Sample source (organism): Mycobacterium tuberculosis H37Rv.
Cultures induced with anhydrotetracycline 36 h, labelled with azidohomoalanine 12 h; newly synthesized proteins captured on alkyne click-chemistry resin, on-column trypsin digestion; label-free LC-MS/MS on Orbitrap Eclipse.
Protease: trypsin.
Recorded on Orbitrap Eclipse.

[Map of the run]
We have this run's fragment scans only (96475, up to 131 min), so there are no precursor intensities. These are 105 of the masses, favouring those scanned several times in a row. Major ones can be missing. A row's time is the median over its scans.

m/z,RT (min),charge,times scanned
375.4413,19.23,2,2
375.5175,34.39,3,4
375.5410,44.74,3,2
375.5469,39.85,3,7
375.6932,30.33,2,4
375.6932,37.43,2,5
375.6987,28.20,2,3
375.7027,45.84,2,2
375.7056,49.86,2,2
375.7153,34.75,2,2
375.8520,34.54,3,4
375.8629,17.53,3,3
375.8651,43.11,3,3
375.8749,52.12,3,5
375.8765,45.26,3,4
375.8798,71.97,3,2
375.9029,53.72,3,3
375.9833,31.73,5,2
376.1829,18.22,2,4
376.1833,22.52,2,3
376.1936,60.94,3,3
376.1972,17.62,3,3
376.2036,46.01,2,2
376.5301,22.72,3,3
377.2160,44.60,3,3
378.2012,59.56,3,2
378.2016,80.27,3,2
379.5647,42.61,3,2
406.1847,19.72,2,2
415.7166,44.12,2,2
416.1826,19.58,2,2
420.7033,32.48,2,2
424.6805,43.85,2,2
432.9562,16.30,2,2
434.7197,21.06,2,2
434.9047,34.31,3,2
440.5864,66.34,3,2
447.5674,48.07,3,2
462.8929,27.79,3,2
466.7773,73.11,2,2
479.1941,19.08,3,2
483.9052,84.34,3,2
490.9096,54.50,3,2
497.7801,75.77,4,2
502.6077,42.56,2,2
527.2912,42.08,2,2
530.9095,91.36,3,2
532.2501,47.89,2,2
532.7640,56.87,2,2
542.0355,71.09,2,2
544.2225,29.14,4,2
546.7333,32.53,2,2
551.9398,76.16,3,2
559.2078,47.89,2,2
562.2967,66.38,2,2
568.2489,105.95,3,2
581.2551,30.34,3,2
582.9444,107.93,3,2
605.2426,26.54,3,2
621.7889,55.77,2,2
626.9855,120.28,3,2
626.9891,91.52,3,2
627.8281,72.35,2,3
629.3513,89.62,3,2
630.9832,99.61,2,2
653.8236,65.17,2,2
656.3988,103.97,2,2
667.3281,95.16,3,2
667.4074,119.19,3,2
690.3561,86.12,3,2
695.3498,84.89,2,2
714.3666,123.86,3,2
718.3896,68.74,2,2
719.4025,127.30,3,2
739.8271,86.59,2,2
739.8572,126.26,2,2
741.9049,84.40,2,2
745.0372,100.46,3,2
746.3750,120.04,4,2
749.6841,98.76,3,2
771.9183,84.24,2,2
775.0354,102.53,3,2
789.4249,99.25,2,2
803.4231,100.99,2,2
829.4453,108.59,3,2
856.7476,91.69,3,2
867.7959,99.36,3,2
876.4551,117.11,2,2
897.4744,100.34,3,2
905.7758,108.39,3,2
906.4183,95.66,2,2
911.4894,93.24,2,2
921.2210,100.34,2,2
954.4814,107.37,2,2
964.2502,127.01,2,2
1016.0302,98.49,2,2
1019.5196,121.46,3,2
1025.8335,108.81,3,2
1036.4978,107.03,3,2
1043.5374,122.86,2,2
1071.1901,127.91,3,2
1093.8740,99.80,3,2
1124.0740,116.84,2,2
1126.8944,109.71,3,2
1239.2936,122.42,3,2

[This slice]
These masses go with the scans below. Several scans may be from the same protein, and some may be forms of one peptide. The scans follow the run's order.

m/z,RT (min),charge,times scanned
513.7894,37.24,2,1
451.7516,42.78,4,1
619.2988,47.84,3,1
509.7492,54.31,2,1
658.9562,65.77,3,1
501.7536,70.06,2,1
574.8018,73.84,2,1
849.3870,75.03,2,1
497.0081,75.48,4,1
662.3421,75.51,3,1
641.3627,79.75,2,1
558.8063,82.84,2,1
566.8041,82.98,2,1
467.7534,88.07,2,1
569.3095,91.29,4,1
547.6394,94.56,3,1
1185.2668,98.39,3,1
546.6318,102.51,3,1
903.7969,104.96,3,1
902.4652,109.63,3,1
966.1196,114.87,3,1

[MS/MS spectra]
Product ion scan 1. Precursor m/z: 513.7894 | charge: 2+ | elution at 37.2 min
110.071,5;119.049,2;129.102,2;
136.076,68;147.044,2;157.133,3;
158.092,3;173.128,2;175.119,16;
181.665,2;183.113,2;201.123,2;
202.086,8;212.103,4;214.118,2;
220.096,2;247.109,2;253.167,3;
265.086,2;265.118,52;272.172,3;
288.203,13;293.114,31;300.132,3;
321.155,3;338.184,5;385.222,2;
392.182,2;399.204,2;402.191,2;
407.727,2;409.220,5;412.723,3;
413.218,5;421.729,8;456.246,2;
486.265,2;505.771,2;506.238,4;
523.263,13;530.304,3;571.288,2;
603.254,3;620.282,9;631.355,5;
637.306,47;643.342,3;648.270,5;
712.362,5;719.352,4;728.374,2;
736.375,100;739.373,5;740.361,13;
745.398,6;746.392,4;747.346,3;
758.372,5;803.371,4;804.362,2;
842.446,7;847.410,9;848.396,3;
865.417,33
Annotated peaks:
| m/z | ion |
|---|---|
| 175.119 | y1 |
| 288.203 | y2 |
| 530.304 | y5 |
| 631.355 | y6 |
| 745.398 | y7 |
| 842.446 | y8 |
| 421.729 | y8^2 |
| 739.373 | b8 |
| 158.092 | y1-NH3 |
| 728.374 | y7-NH3 |
| 412.723 | y8-H2O^2 |
| 413.218 | y8-NH3^2 |
| 157.133 | a2 |
Matches:
  IAPNTGNAIR [very likely]
From: Putative tRNA (cytidine(34)-2'-O)-methyltransferase (spoU, O50394)
Likely also present: YEVNNAYR/2 at m/z 514.74, with b2 293.114, y2 338.184, b3 392.182, y3 409.220, y4 523.263, y5 637.306, y6 736.375, y7 865.417

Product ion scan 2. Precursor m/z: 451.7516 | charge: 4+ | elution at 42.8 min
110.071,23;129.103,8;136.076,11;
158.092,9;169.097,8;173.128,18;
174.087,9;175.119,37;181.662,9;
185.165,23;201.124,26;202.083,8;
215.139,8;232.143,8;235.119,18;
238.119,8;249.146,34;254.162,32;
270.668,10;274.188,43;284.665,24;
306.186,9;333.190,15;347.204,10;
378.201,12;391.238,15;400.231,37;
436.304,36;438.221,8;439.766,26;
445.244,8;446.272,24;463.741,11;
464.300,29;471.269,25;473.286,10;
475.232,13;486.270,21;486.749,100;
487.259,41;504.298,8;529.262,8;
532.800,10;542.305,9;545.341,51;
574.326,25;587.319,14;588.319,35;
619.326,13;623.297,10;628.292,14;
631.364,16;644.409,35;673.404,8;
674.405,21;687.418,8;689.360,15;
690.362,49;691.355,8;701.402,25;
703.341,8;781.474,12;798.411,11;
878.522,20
Annotated peaks:
| m/z | ion |
|---|---|
| 175.119 | y1 |
| 232.143 | y2 |
| 333.190 | y3 |
| 446.272 | y4 |
| 545.341 | y5 |
| 644.409 | y6 |
| 781.474 | y7 |
| 391.238 | y7^2 |
| 878.522 | y8 |
| 439.766 | y8^2 |
| 445.244 | y13^3 |
| 400.231 | b3 |
| 471.269 | b4 |
| 284.665 | b5^2 |
| 463.741 | b9^2 |
| 158.092 | y1-NH3 |
| 110.071 | imm(H) |
Matches:
  RKDAPAEGTPHVVLTGR [near certain]
From: DUF1707 domain-containing protein (Rv2862c, I6Y1W7)

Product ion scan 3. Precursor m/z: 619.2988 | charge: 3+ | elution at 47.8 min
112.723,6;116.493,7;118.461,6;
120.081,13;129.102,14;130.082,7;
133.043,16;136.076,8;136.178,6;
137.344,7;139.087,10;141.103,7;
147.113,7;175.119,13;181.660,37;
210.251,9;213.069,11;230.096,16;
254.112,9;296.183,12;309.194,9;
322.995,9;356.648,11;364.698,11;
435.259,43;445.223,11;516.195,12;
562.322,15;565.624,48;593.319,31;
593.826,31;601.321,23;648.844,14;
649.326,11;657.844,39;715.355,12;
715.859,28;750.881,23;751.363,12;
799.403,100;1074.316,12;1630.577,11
Annotated peaks:
| m/z | ion |
|---|---|
| 175.119 | y1 |
| 593.319 | y11^2 |
| 657.844 | y12^2 |
| 715.355 | y13^2 |
| 750.881 | y14^2 |
| 799.403 | y15^2 |
| 565.624 | y16^3 |
| 648.844 | y12-H2O^2 |
| 649.326 | y12-NH3^2 |
| 133.043 | a1 |
| 230.096 | a2 |
| 593.826 | y11^2 13C |
| 715.859 | y13^2 13C |
Matches:
  C(cam)PPADEPVTNLSGGERR with an M+1 precursor [very likely]
From: Energy-dependent translational throttle protein EttA (ettA, P9WQK3)

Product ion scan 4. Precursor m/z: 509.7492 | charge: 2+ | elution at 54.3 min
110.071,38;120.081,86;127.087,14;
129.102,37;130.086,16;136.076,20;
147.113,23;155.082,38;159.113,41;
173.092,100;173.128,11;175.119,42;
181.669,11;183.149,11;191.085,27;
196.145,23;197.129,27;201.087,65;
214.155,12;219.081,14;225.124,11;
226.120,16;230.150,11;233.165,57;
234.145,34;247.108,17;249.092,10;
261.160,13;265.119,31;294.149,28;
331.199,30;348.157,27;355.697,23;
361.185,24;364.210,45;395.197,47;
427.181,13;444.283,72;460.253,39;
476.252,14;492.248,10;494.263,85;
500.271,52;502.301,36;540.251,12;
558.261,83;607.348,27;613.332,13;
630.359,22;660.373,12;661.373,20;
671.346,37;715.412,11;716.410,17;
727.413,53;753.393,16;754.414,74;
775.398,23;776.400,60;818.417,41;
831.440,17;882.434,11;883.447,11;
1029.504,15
Annotated peaks:
| m/z | ion |
|---|---|
| 147.113 | y1 |
| 294.149 | y2 |
| 395.197 | y3 |
| 558.261 | y4 |
| 671.346 | y5 |
| 818.417 | y6 |
| 201.087 | b2 |
| 348.157 | b3 |
| 129.102 | y1-H2O |
| 130.086 | y1-NH3 |
| 230.150 | y2-CH4SO |
| 331.199 | y3-CH4SO |
| 494.263 | y4-CH4SO |
| 540.251 | y4-H2O |
| 607.348 | y5-CH4SO |
| 754.414 | y6-CH4SO |
| 173.092 | a2 |
| 120.081 | imm(F) |
| 136.076 | imm(Y) |
Matches:
  AEFIYTM(ox)K [near certain]
From: Energy-dependent translational throttle protein EttA (ettA, P9WQK3)
Likely also present: M(ox)AM(ox)MFEDGHPLSK/3 at m/z 509.22, with b2 219.081, y2 234.145, y4 444.283, y7 753.393, y8 882.434, y9 1029.504

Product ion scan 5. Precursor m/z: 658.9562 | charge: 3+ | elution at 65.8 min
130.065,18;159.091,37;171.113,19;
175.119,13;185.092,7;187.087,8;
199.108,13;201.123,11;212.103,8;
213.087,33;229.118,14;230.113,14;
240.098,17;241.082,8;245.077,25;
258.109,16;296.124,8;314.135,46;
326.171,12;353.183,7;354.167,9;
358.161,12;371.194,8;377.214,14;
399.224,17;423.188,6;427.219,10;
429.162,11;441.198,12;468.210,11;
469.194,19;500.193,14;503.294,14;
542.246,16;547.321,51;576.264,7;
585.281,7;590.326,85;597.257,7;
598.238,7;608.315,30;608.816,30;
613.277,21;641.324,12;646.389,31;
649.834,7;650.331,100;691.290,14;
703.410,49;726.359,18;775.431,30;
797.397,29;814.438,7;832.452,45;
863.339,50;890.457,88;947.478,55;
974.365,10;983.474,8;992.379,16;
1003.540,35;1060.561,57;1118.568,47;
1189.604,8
Annotated peaks:
| m/z | ion |
|---|---|
| 576.264 | y5 |
| 691.290 | y6 |
| 863.339 | y8 |
| 992.379 | y9 |
| 500.193 | b4 |
| 613.277 | b5 |
| 726.359 | b6 |
| 797.397 | b7 |
| 983.474 | b8 |
| 585.281 | b10^2 |
| 201.123 | y2-NH3 |
| 974.365 | y9-H2O |
| 159.091 | imm(W) |
Matches:
  TC(cam)THILAWEGDDDNEAK [near certain]
From: Energy-dependent translational throttle protein EttA (ettA, P9WQK3)
Likely also present: TPDIDEVGITTR/2 at m/z 658.84, with y1 175.119, b2 199.108, b3 314.135, y3 377.214, b4 427.219, b5 542.246, y5 547.321, y6 646.389, y7 775.431, y8 890.457, y9 1003.540, y10 1118.568

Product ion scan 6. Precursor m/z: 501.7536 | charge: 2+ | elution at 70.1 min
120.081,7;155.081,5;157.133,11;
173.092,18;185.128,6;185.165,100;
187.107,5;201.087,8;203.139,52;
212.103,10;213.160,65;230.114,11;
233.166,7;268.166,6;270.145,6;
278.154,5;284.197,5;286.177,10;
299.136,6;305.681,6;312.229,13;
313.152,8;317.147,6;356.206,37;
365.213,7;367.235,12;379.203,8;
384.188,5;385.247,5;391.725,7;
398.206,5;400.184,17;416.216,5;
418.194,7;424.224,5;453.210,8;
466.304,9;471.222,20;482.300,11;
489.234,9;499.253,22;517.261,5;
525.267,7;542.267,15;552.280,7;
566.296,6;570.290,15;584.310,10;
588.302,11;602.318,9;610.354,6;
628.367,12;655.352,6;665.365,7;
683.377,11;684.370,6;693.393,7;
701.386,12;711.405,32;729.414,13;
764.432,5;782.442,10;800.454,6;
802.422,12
Relative to scan 4, the neutral mass is about 15.99 Da lighter. The peaks in common include scan 4's b2. Shifted by that mass: scan 4's y2 to 278.154, y3 to 379.203, y4 to 542.267, y5 to 655.352, y6 to 802.422.
Annotated peaks:
| m/z | ion |
|---|---|
| 278.154 | y2 |
| 379.203 | y3 |
| 542.267 | y4 |
| 655.352 | y5 |
| 802.422 | y6 |
| 201.087 | b2 |
| 173.092 | a2 |
| 120.081 | imm(F) |
Matches:
  AEFIYTMK [very likely]
From: Energy-dependent translational throttle protein EttA (ettA, P9WQK3)

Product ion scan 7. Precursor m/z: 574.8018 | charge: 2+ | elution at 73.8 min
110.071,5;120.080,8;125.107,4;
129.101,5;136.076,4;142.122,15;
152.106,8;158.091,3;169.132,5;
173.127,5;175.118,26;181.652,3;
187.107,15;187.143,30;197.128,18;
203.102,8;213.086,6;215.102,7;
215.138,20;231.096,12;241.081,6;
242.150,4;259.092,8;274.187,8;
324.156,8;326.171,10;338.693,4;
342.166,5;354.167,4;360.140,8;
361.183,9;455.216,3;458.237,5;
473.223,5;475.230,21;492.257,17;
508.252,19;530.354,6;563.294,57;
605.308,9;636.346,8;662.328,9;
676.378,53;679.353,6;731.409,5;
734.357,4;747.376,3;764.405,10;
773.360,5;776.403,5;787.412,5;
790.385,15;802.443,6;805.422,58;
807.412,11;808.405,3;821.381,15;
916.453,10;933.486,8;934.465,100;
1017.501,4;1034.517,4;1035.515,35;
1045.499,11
Annotated peaks:
| m/z | ion |
|---|---|
| 175.118 | y1 |
| 274.187 | y2 |
| 492.257 | y3 |
| 563.294 | y4 |
| 676.378 | y5 |
| 338.693 | y5^2 |
| 805.422 | y6 |
| 934.465 | y7 |
| 1035.515 | y8 |
| 215.138 | b2 |
| 473.223 | b4 |
| 158.091 | y1-NH3 |
| 475.230 | y3-NH3 |
| 787.412 | y6-H2O |
| 916.453 | y7-H2O |
| 1017.501 | y8-H2O |
| 197.128 | b2-H2O |
| 326.171 | b3-H2O |
| 455.216 | b4-H2O |
| 187.143 | a2 |
| 203.102 | int TE-CO |
| 213.086 | int TE-H2O |
| 231.096 | int TE |
| 241.081 | int EE-H2O |
| 259.092 | int EE |
| 360.140 | int TEE |
Matches:
  LTEELAW(diox)VR [very likely]
From: Energy-dependent translational throttle protein EttA (ettA, P9WQK3)

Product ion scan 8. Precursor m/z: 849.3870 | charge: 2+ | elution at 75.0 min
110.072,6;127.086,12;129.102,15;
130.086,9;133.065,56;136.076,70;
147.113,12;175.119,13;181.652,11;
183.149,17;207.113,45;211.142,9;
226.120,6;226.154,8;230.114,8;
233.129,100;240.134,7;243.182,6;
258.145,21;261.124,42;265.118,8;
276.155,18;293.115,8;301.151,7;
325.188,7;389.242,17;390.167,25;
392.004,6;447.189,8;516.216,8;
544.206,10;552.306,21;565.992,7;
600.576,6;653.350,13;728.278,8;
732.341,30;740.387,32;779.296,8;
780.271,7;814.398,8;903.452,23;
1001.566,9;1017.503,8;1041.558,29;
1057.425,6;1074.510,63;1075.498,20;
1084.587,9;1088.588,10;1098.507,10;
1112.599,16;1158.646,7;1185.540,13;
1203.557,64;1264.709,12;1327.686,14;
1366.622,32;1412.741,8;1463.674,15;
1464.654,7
Annotated peaks:
| m/z | ion |
|---|---|
| 147.113 | y1 |
| 276.155 | y2 |
| 389.242 | y3 |
| 552.306 | y4 |
| 653.350 | y5 |
| 740.387 | y6 |
| 903.452 | y7 |
| 1017.503 | y8 |
| 1074.510 | y9 |
| 1203.557 | y10 |
| 1366.622 | y11 |
| 1463.674 | y12 |
| 732.341 | y12^2 |
| 129.102 | y1-H2O |
| 130.086 | y1-NH3 |
| 258.145 | y2-H2O |
| 1185.540 | y10-H2O |
| 207.113 | a2 |
| 233.129 | int YP-CO |
| 261.124 | int YP |
| 265.118 | int TY |
| 293.115 | int YE |
| 390.167 | int PYE |
| 447.189 | int PYEG |
| 136.076 | imm(Y) |
Matches:
  AYPYEGNYSTYLEK [near certain]
From: Energy-dependent translational throttle protein EttA (ettA, P9WQK3)

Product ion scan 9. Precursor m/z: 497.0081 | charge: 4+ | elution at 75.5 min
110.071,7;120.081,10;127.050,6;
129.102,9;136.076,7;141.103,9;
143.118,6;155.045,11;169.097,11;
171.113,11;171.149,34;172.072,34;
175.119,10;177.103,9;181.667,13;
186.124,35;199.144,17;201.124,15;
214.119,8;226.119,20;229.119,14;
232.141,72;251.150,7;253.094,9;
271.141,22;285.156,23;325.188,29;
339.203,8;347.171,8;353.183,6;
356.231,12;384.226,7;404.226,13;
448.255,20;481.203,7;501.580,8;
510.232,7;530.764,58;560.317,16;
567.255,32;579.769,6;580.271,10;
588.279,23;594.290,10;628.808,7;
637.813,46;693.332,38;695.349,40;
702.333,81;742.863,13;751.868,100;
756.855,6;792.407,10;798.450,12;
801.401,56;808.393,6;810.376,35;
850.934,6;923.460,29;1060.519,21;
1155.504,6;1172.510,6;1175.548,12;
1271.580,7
Annotated peaks:
| m/z | ion |
|---|---|
| 175.119 | y1 |
| 232.141 | y2 |
| 347.171 | y3 |
| 510.232 | y4 |
| 567.255 | y5 |
| 695.349 | y6 |
| 810.376 | y7 |
| 923.460 | y8 |
| 1060.519 | y9 |
| 530.764 | y9^2 |
| 1175.548 | y10 |
| 588.279 | y10^2 |
| 637.813 | y11^2 |
| 702.333 | y12^2 |
| 751.868 | y13^2 |
| 501.580 | y13^3 |
| 801.401 | y14^2 |
| 850.934 | y15^2 |
| 171.113 | b2 |
| 285.156 | b3 |
| 384.226 | b4 |
| 579.769 | y10-NH3^2 |
| 628.808 | y11-H2O^2 |
| 693.332 | y12-H2O^2 |
| 742.863 | y13-H2O^2 |
| 143.118 | a2 |
| 356.231 | a4 |
| 171.149 | int VV-CO |
| 172.072 | int GN |
| 186.124 | int KG |
| 199.144 | int VV |
| 201.124 | int VE-CO |
| 214.119 | int NV |
| 229.119 | int VE |
| 251.150 | int HL |
| 253.094 | int DH |
| 271.141 | int GNV |
| 481.203 | int EVDH |
| 110.071 | imm(H) |
| 136.076 | imm(Y) |
Matches:
  LGNVVVEVDHLDKGYDGR [near certain]
From: Energy-dependent translational throttle protein EttA (ettA, P9WQK3)

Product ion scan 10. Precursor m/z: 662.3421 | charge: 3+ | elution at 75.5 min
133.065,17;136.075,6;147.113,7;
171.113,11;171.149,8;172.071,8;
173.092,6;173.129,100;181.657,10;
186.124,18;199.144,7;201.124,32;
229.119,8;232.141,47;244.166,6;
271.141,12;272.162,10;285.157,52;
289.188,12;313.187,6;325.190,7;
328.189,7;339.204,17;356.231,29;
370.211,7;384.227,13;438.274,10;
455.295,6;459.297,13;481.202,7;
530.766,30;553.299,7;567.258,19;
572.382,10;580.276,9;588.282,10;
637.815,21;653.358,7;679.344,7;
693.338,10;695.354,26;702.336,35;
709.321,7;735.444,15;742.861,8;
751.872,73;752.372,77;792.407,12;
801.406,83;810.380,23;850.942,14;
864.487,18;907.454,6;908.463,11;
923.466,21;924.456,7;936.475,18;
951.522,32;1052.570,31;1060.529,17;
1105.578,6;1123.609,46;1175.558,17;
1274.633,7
Same neutral mass as scan 9, at another charge and at about the same time. Recurring here: that scan's y9^2, y10, y10^2, y11^2, y12^2, y13^2, y14^2 and y15^2.
Annotated peaks:
| m/z | ion |
|---|---|
| 232.141 | y2 |
| 567.258 | y5 |
| 695.354 | y6 |
| 810.380 | y7 |
| 923.466 | y8 |
| 1060.529 | y9 |
| 530.766 | y9^2 |
| 1175.558 | y10 |
| 588.282 | y10^2 |
| 1274.633 | y11 |
| 637.815 | y11^2 |
| 702.336 | y12^2 |
| 751.872 | y13^2 |
| 801.406 | y14^2 |
| 850.942 | y15^2 |
| 936.475 | y17^2 |
| 171.113 | b2 |
| 285.157 | b3 |
| 384.227 | b4 |
| 693.338 | y12-H2O^2 |
| 742.861 | y13-H2O^2 |
| 792.407 | y14-H2O^2 |
| 356.231 | a4 |
| 171.149 | int VV-CO |
| 172.071 | int GN |
| 186.124 | int KG |
| 199.144 | int VV |
| 229.119 | int VE |
| 271.141 | int GNV |
| 328.189 | int VVE |
| 370.211 | int GNVV |
| 136.075 | imm(Y) |
| 752.372 | y13^2 13C |
Matches:
  LGNVVVEVDHLDKGYDGR [near certain]
From: Energy-dependent translational throttle protein EttA (ettA, P9WQK3)
Likely also present: SIATSEYLGIAAK/2 at m/z 662.36, with y1 147.113, b2 201.124, b3 272.162, y3 289.188, y5 459.297, y6 572.382, y7 735.444, y8 864.487, y9 951.522, y10 1052.570, y11 1123.609

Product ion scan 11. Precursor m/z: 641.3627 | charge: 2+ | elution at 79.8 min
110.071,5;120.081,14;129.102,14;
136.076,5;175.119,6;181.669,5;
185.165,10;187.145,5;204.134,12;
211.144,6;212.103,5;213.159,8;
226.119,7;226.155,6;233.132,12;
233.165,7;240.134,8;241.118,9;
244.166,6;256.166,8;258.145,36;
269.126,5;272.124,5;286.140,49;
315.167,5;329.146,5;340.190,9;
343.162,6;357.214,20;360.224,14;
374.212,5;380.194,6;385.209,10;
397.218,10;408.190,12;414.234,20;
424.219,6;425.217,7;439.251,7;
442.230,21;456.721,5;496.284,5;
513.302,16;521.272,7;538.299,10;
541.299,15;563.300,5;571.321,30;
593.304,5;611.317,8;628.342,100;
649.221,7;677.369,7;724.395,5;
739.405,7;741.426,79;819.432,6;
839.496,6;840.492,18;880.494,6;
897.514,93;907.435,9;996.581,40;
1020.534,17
Annotated peaks:
| m/z | ion |
|---|---|
| 204.134 | y2 |
| 360.224 | y4 |
| 571.321 | y6 |
| 628.342 | y7 |
| 741.426 | y8 |
| 840.492 | y9 |
| 897.514 | y10 |
| 996.581 | y11 |
| 286.140 | b3 |
| 385.209 | b4 |
| 442.230 | b5 |
| 541.299 | b6 |
| 129.102 | y1-H2O |
| 611.317 | y7-NH3 |
| 724.395 | y8-NH3 |
| 880.494 | y10-NH3 |
| 424.219 | b5-H2O |
| 258.145 | a3 |
| 357.214 | a4 |
| 414.234 | a5 |
| 513.302 | a6 |
| 185.165 | int IV-CO |
| 212.103 | int PN |
| 213.159 | int IV |
| 256.166 | int VGV |
| 269.126 | int GPN |
| 425.217 | int PNGVG |
Matches:
  N(deam)GIVGVIGPNGVGK [near certain]
From: Energy-dependent translational throttle protein EttA (ettA, P9WQK3)

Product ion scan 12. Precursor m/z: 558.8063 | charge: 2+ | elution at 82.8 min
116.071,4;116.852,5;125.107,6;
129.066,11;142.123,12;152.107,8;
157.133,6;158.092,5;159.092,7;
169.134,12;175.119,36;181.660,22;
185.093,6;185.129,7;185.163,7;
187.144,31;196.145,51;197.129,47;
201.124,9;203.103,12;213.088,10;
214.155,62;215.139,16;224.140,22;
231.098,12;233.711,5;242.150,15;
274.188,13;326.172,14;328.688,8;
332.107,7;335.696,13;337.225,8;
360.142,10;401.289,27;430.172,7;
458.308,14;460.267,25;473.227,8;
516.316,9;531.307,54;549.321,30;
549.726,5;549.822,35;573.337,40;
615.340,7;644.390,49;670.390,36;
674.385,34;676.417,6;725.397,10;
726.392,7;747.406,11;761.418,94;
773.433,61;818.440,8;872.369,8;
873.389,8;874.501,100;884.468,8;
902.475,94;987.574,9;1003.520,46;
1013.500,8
Against scan 7, this peptide measures about 31.99 Da lighter. The peaks in common include scan 7's b2, b4, y1 and y2. Moved by the same mass: scan 7's y3 to 460.267, y4 to 531.307, y5 to 644.390, y6 to 773.433, y7 to 902.475.
Annotated peaks:
| m/z | ion |
|---|---|
| 175.119 | y1 |
| 274.188 | y2 |
| 460.267 | y3 |
| 531.307 | y4 |
| 644.390 | y5 |
| 773.433 | y6 |
| 902.475 | y7 |
| 1003.520 | y8 |
| 215.139 | b2 |
| 473.227 | b4 |
| 158.092 | y1-NH3 |
| 884.468 | y7-H2O |
| 197.129 | b2-H2O |
| 326.172 | b3-H2O |
| 187.144 | a2 |
| 360.142 | int TEE |
| 159.092 | imm(W) |
Matches:
  LTEELAWVR [near certain]
From: Energy-dependent translational throttle protein EttA (ettA, P9WQK3)
Likely also present: QILSTGDLLR/2 at m/z 558.33, with b2 242.150, y3 401.289, y4 516.316, y5 573.337, y6 674.385, y7 761.418, y8 874.501

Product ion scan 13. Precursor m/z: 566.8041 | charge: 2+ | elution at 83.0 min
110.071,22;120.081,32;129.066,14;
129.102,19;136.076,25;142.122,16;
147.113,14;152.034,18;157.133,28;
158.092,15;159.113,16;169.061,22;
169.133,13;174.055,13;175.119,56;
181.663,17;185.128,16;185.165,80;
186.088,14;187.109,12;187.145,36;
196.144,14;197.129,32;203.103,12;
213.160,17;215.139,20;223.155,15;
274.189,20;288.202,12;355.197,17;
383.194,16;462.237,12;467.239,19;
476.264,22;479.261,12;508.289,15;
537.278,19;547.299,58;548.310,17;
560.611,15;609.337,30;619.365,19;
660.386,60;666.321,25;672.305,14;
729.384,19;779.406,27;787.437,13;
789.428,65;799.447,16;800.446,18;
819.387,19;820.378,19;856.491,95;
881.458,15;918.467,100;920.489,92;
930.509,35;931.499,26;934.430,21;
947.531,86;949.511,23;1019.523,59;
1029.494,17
Relative to scan 12, this peptide measures about 16.00 Da heavier. Shared peaks include scan 12's b2, y1 and y2. Shifted by that mass: scan 12's y3 to 476.264, y4 to 547.299, y5 to 660.386, y6 to 789.428, y7 to 918.467.
Annotated peaks:
| m/z | ion |
|---|---|
| 175.119 | y1 |
| 274.189 | y2 |
| 476.264 | y3 |
| 547.299 | y4 |
| 660.386 | y5 |
| 789.428 | y6 |
| 918.467 | y7 |
| 1019.523 | y8 |
| 215.139 | b2 |
| 158.092 | y1-NH3 |
| 197.129 | b2-H2O |
| 187.145 | a2 |
Matches:
  LTEELAW(ox)VR [very likely]
From: Energy-dependent translational throttle protein EttA (ettA, P9WQK3)

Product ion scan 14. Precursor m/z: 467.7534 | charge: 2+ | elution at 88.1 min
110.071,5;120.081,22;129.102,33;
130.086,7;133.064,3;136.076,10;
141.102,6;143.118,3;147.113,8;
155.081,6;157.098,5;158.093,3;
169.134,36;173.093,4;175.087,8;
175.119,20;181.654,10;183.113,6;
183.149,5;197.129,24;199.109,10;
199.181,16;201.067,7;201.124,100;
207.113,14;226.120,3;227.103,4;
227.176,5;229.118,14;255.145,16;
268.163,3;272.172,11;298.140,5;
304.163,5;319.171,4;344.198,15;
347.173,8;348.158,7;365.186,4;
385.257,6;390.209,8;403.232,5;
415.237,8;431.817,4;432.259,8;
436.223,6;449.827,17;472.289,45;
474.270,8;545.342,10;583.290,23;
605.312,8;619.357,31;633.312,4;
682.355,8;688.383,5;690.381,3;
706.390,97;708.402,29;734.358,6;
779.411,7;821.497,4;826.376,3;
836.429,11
Annotated peaks:
| m/z | ion |
|---|---|
| 175.119 | y1 |
| 272.172 | y2 |
| 385.257 | y3 |
| 472.289 | y4 |
| 619.357 | y5 |
| 706.390 | y6 |
| 229.118 | b2 |
| 158.093 | y1-NH3 |
| 255.145 | y2-NH3 |
| 688.383 | y6-H2O |
| 298.140 | b3-H2O |
| 201.124 | a2 |
| 120.081 | imm(F) |
Matches:
  DLSFSLPR [near certain]
From: Energy-dependent translational throttle protein EttA (ettA, P9WQK3)
Likely also present: LLYLLSGR/2 at m/z 467.79, with b2 227.176, y3 319.171, y4 432.259, y5 545.342, y6 708.402

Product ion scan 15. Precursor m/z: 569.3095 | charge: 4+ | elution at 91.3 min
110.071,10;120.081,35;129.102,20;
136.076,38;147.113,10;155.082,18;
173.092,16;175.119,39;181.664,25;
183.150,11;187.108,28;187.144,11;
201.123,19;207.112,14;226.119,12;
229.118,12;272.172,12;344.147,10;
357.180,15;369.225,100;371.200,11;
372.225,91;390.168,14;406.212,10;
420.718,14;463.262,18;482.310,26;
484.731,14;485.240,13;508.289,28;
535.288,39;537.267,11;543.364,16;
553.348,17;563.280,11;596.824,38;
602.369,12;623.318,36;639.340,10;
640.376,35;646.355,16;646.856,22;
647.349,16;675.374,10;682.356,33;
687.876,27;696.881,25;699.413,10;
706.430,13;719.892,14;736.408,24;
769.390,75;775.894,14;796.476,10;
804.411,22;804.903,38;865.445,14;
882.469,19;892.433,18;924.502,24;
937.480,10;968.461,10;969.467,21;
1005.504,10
Annotated peaks:
| m/z | ion |
|---|---|
| 147.113 | y1 |
| 372.225 | y4 |
| 535.288 | y5 |
| 682.356 | y6 |
| 769.390 | y7 |
| 882.469 | y8 |
| 736.408 | b7 |
| 596.824 | b11^2 |
| 646.355 | b12^2 |
| 696.881 | b13^2 |
| 129.102 | y1-H2O |
| 201.123 | y2-NH3 |
| 865.445 | y8-NH3 |
| 687.876 | b13-H2O^2 |
| 226.119 | int PGA |
| 344.147 | int LDD |
| 110.071 | imm(H) |
| 120.081 | imm(F) |
| 136.076 | imm(Y) |
| 646.856 | b12^2 13C |
Matches:
  KAHGDKVILDDVTLSFYPGAK [very likely]
From: Energy-dependent translational throttle protein EttA (ettA, P9WQK3)

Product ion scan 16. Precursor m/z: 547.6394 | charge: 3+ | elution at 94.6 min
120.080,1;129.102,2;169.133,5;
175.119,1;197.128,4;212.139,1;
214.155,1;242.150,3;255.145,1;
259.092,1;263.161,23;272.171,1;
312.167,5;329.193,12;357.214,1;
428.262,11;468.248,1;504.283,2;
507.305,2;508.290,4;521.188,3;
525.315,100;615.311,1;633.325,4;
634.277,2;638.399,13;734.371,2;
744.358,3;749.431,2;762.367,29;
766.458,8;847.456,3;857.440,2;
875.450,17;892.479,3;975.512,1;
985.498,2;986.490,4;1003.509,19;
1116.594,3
Annotated peaks:
| m/z | ion |
|---|---|
| 175.119 | y1 |
| 272.171 | y2 |
| 329.193 | y3 |
| 428.262 | y4 |
| 525.315 | y5 |
| 263.161 | y5^2 |
| 638.399 | y6 |
| 766.458 | y7 |
| 357.214 | b3 |
| 504.283 | b4 |
| 633.325 | b5 |
| 762.367 | b6 |
| 875.450 | b7 |
| 1003.509 | b8 |
| 1116.594 | b9 |
| 255.145 | y2-NH3 |
| 312.167 | y3-NH3 |
| 508.290 | y5-NH3 |
| 749.431 | y7-NH3 |
| 615.311 | b5-H2O |
| 744.358 | b6-H2O |
| 857.440 | b7-H2O |
| 985.498 | b8-H2O |
| 986.490 | b8-NH3 |
| 734.371 | a6 |
| 847.456 | a7 |
| 975.512 | a8 |
| 169.133 | int PV-CO |
| 197.128 | int PV |
| 214.155 | int IQ-CO |
| 242.150 | int IQ |
| 259.092 | int EE |
| 521.188 | int DFEE |
| 120.080 | imm(F) |
Matches:
  KLDFEEIQIPVGPR [near certain]
From: Energy-dependent translational throttle protein EttA (ettA, P9WQK3)

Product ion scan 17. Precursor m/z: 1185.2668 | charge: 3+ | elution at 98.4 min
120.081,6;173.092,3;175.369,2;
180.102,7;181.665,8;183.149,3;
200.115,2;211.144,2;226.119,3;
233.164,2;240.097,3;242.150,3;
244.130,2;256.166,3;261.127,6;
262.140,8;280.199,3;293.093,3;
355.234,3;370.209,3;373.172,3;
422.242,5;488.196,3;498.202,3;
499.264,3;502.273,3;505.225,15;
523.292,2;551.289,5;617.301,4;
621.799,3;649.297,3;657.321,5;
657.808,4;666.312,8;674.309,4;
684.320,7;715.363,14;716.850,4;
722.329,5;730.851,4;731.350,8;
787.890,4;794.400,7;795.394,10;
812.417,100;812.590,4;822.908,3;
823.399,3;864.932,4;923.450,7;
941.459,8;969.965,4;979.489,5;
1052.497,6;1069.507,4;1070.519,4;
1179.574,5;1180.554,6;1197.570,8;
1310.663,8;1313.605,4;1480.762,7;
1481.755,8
Annotated peaks:
| m/z | ion |
|---|---|
| 262.140 | y2 |
| 505.225 | y4 |
| 715.363 | y6 |
| 812.417 | y7 |
| 941.459 | y8 |
| 1069.507 | y9 |
| 1197.570 | y10 |
| 1310.663 | y11 |
| 1480.762 | y13 |
| 261.127 | b2 |
| 502.273 | b5 |
| 617.301 | b6 |
| 1070.519 | b10 |
| 621.799 | b12^2 |
| 1313.605 | b13 |
| 657.321 | b13^2 |
| 730.851 | b14^2 |
| 822.908 | b16^2 |
| 244.130 | y2-H2O |
| 373.172 | y3-H2O |
| 488.196 | y4-NH3 |
| 794.400 | y7-H2O |
| 795.394 | y7-NH3 |
| 923.450 | y8-H2O |
| 1052.497 | y9-NH3 |
| 1180.554 | y10-NH3 |
| 722.329 | b14-NH3^2 |
| 864.932 | b17-NH3^2 |
| 979.489 | b20-NH3^2 |
| 1179.574 | parent-NH3^3 |
| 173.092 | int AT |
| 183.149 | int PL-CO |
| 211.144 | int PL |
| 242.150 | int LQ |
| 355.234 | int ILQ |
| 370.209 | int LQQ |
| 422.242 | int PPLN |
| 666.312 | int PPLNED |
| 120.081 | imm(F) |
| 1481.755 | y13 13C |
Matches:
  IM(ox)AGLDKPNNGDAFLATGATVGILQQEPPLNEDK [near certain]
From: Energy-dependent translational throttle protein EttA (ettA, P9WQK3)

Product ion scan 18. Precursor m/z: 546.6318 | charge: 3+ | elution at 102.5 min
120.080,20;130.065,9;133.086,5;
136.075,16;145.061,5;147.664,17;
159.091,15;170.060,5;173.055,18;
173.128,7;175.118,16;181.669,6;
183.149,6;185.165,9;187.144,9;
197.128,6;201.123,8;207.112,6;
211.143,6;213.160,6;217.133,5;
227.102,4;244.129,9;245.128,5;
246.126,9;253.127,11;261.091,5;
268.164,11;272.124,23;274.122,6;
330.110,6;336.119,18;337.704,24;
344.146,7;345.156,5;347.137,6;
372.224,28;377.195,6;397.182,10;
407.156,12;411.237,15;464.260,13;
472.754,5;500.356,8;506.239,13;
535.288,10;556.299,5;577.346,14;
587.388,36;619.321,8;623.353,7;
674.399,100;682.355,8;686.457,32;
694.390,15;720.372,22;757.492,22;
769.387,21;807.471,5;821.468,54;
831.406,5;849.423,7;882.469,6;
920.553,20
Against scan 15, this peptide measures about 636.34 Da lighter. Shared peaks include that scan's y4, y5, y6, y7 and y8.
Annotated peaks:
| m/z | ion |
|---|---|
| 372.224 | y4 |
| 535.288 | y5 |
| 682.355 | y6 |
| 769.387 | y7 |
| 882.469 | y8 |
| 213.160 | b2 |
| 556.299 | b5 |
| 201.123 | y2-NH3 |
| 185.165 | a2 |
| 120.080 | imm(F) |
| 136.075 | imm(Y) |
Matches:
  VILDDVTLSFYPGAK [near certain]
From: Energy-dependent translational throttle protein EttA (ettA, P9WQK3)

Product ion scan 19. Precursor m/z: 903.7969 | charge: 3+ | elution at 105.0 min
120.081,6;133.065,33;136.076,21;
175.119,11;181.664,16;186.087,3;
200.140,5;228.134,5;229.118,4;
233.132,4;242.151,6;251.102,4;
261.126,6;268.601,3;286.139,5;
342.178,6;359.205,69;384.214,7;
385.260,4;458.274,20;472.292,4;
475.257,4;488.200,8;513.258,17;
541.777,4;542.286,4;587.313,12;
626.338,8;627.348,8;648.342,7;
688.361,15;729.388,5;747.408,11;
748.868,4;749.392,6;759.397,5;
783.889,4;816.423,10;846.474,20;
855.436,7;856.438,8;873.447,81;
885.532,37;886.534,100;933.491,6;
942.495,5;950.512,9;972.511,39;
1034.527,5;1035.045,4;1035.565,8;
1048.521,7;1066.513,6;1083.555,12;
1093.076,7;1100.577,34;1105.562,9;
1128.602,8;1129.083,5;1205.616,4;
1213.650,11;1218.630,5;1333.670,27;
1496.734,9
Annotated peaks:
| m/z | ion |
|---|---|
| 175.119 | y1 |
| 359.205 | y3 |
| 458.274 | y4 |
| 587.313 | y5 |
| 688.361 | y6 |
| 816.423 | y7 |
| 873.447 | y8 |
| 972.511 | y9 |
| 1100.577 | y10 |
| 1213.650 | y11 |
| 648.342 | b5 |
| 747.408 | b6 |
| 846.474 | b7 |
| 933.491 | b8 |
| 1048.521 | b9 |
| 1105.562 | b10 |
| 1218.630 | b11 |
| 1333.670 | b12 |
| 1496.734 | b13 |
| 748.868 | b13^2 |
| 342.178 | y3-NH3 |
| 855.436 | y8-H2O |
| 1083.555 | y10-NH3 |
| 541.777 | y10-H2O^2 |
| 729.388 | b6-H2O |
| 186.087 | int GQ |
| 200.140 | int QV-CO |
| 228.134 | int QV |
| 229.118 | int EV |
| 242.151 | int IQ |
| 286.139 | int DGL |
| 136.076 | imm(Y) |
Matches:
  KTVW(kyn)EVVSDGLDYIQVGQTEVPSR [very likely]
From: Energy-dependent translational throttle protein EttA (ettA, P9WQK3)

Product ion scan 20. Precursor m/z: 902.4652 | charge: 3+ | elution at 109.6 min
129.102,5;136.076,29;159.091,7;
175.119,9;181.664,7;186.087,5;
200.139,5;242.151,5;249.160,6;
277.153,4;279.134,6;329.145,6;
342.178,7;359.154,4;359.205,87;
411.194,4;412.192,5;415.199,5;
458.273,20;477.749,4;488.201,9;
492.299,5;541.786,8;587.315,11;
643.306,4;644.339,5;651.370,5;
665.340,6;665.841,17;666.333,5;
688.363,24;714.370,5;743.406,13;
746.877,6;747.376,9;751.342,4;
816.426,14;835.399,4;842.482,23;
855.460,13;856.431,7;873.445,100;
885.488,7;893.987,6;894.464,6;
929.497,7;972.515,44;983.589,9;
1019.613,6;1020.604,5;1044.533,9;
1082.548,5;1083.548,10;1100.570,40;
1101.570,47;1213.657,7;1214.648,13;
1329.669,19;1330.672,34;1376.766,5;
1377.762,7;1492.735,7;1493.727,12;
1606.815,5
Compared with scan 19, this peptide measures about 4.00 Da lighter. The peaks in common include scan 19's y4, y5, y6, y7, y8, y9, y10 and y11. Shifted by that mass: that scan's b5 to 644.339, b6 to 743.406, b7 to 842.482, b8 to 929.497, b9 to 1044.533.
Annotated peaks:
| m/z | ion |
|---|---|
| 175.119 | y1 |
| 359.205 | y3 |
| 458.273 | y4 |
| 587.315 | y5 |
| 688.363 | y6 |
| 816.426 | y7 |
| 873.445 | y8 |
| 972.515 | y9 |
| 1100.570 | y10 |
| 1213.657 | y11 |
| 644.339 | b5 |
| 743.406 | b6 |
| 842.482 | b7 |
| 929.497 | b8 |
| 1044.533 | b9 |
| 1101.570 | b10 |
| 1214.648 | b11 |
| 1329.669 | b12 |
| 665.340 | b12^2 |
| 1492.735 | b13 |
| 746.877 | b13^2 |
| 342.178 | y3-NH3 |
| 477.749 | y9-H2O^2 |
| 1082.548 | y10-H2O |
| 541.786 | y10-H2O^2 |
| 1083.548 | b10-H2O |
| 186.087 | int GQ |
| 242.151 | int IQ |
| 249.160 | int YI-CO |
| 277.153 | int YI |
| 359.154 | int QTE |
| 415.199 | int VWE |
| 136.076 | imm(Y) |
| 159.091 | imm(W) |
| 747.376 | b13^2 13C |
| 1493.727 | b13 13C |
Matches:
  KTVWEVVSDGLDYIQVGQTEVPSR [near certain]
From: Energy-dependent translational throttle protein EttA (ettA, P9WQK3)

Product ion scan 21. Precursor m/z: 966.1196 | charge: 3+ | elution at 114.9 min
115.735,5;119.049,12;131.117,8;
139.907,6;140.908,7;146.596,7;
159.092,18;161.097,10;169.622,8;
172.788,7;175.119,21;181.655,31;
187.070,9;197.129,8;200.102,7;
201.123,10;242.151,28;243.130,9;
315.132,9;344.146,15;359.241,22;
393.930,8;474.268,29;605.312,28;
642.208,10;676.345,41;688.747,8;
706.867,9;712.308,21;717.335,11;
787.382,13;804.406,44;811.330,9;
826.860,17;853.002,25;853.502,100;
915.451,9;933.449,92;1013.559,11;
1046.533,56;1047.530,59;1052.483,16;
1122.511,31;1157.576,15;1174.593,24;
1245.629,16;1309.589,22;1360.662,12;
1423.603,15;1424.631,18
Annotated peaks:
| m/z | ion |
|---|---|
| 175.119 | y1 |
| 359.241 | y3 |
| 474.268 | y4 |
| 605.312 | y5 |
| 676.345 | y6 |
| 804.406 | y7 |
| 933.449 | y8 |
| 1046.533 | y9 |
| 1174.593 | y10 |
| 1245.629 | y11 |
| 1360.662 | y12 |
| 242.151 | b2 |
| 1122.511 | b10 |
| 712.308 | b12^2 |
| 787.382 | y7-NH3 |
| 1157.576 | y10-NH3 |
| 200.102 | int AQ |
| 315.132 | int DAQ |
| 344.146 | int DLD |
| 159.092 | imm(W) |
| 1047.530 | y9 13C |
Matches:
  LQEELDHADAWDLDAQLEQAMDALR [near certain]
From: Energy-dependent translational throttle protein EttA (ettA, P9WQK3)

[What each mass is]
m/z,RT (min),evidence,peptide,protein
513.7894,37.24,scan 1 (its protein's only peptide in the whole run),IAPNTGNAIR,spoU (rests on one peptide)
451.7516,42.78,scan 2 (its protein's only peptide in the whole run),RKDAPAEGTPHVVLTGR,DUF1707 domain-containing protein (I6Y1W7) (rests on one peptide)
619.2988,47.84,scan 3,C(cam)PPADEPVTNLSGGERR with an M+1 precursor,ettA
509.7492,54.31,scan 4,AEFIYTM(ox)K,ettA
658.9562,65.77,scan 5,TC(cam)THILAWEGDDDNEAK,ettA
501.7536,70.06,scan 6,AEFIYTMK,ettA
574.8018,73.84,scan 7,LTEELAW(diox)VR,ettA
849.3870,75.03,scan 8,AYPYEGNYSTYLEK,ettA
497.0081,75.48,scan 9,LGNVVVEVDHLDKGYDGR,ettA
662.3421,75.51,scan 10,LGNVVVEVDHLDKGYDGR,ettA
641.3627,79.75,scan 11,N(deam)GIVGVIGPNGVGK,ettA
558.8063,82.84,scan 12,LTEELAWVR,ettA
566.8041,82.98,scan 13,LTEELAW(ox)VR,ettA
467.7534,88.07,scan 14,DLSFSLPR,ettA
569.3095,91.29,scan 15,KAHGDKVILDDVTLSFYPGAK,ettA
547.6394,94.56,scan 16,KLDFEEIQIPVGPR,ettA
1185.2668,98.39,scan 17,IM(ox)AGLDKPNNGDAFLATGATVGILQQEPPLNEDK,ettA
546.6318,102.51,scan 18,VILDDVTLSFYPGAK,ettA
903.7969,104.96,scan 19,KTVW(kyn)EVVSDGLDYIQVGQTEVPSR,ettA
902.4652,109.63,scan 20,KTVWEVVSDGLDYIQVGQTEVPSR,ettA
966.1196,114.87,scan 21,LQEELDHADAWDLDAQLEQAMDALR,ettA

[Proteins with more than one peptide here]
- Scans 3, 4, 5, 6, 7, 8, 9, 10, 11, 12, 13, 14, 15, 16, 17, 18, 19, 20 and 21: 14 peptides of Energy-dependent translational throttle protein EttA (ettA, P9WQK3). These scans cover residues 2-9, 13-33, 50-83, 125-166, 234-247, 266-274, 303-334, 339-360, 400-423 and 505-521 of its 558 residues.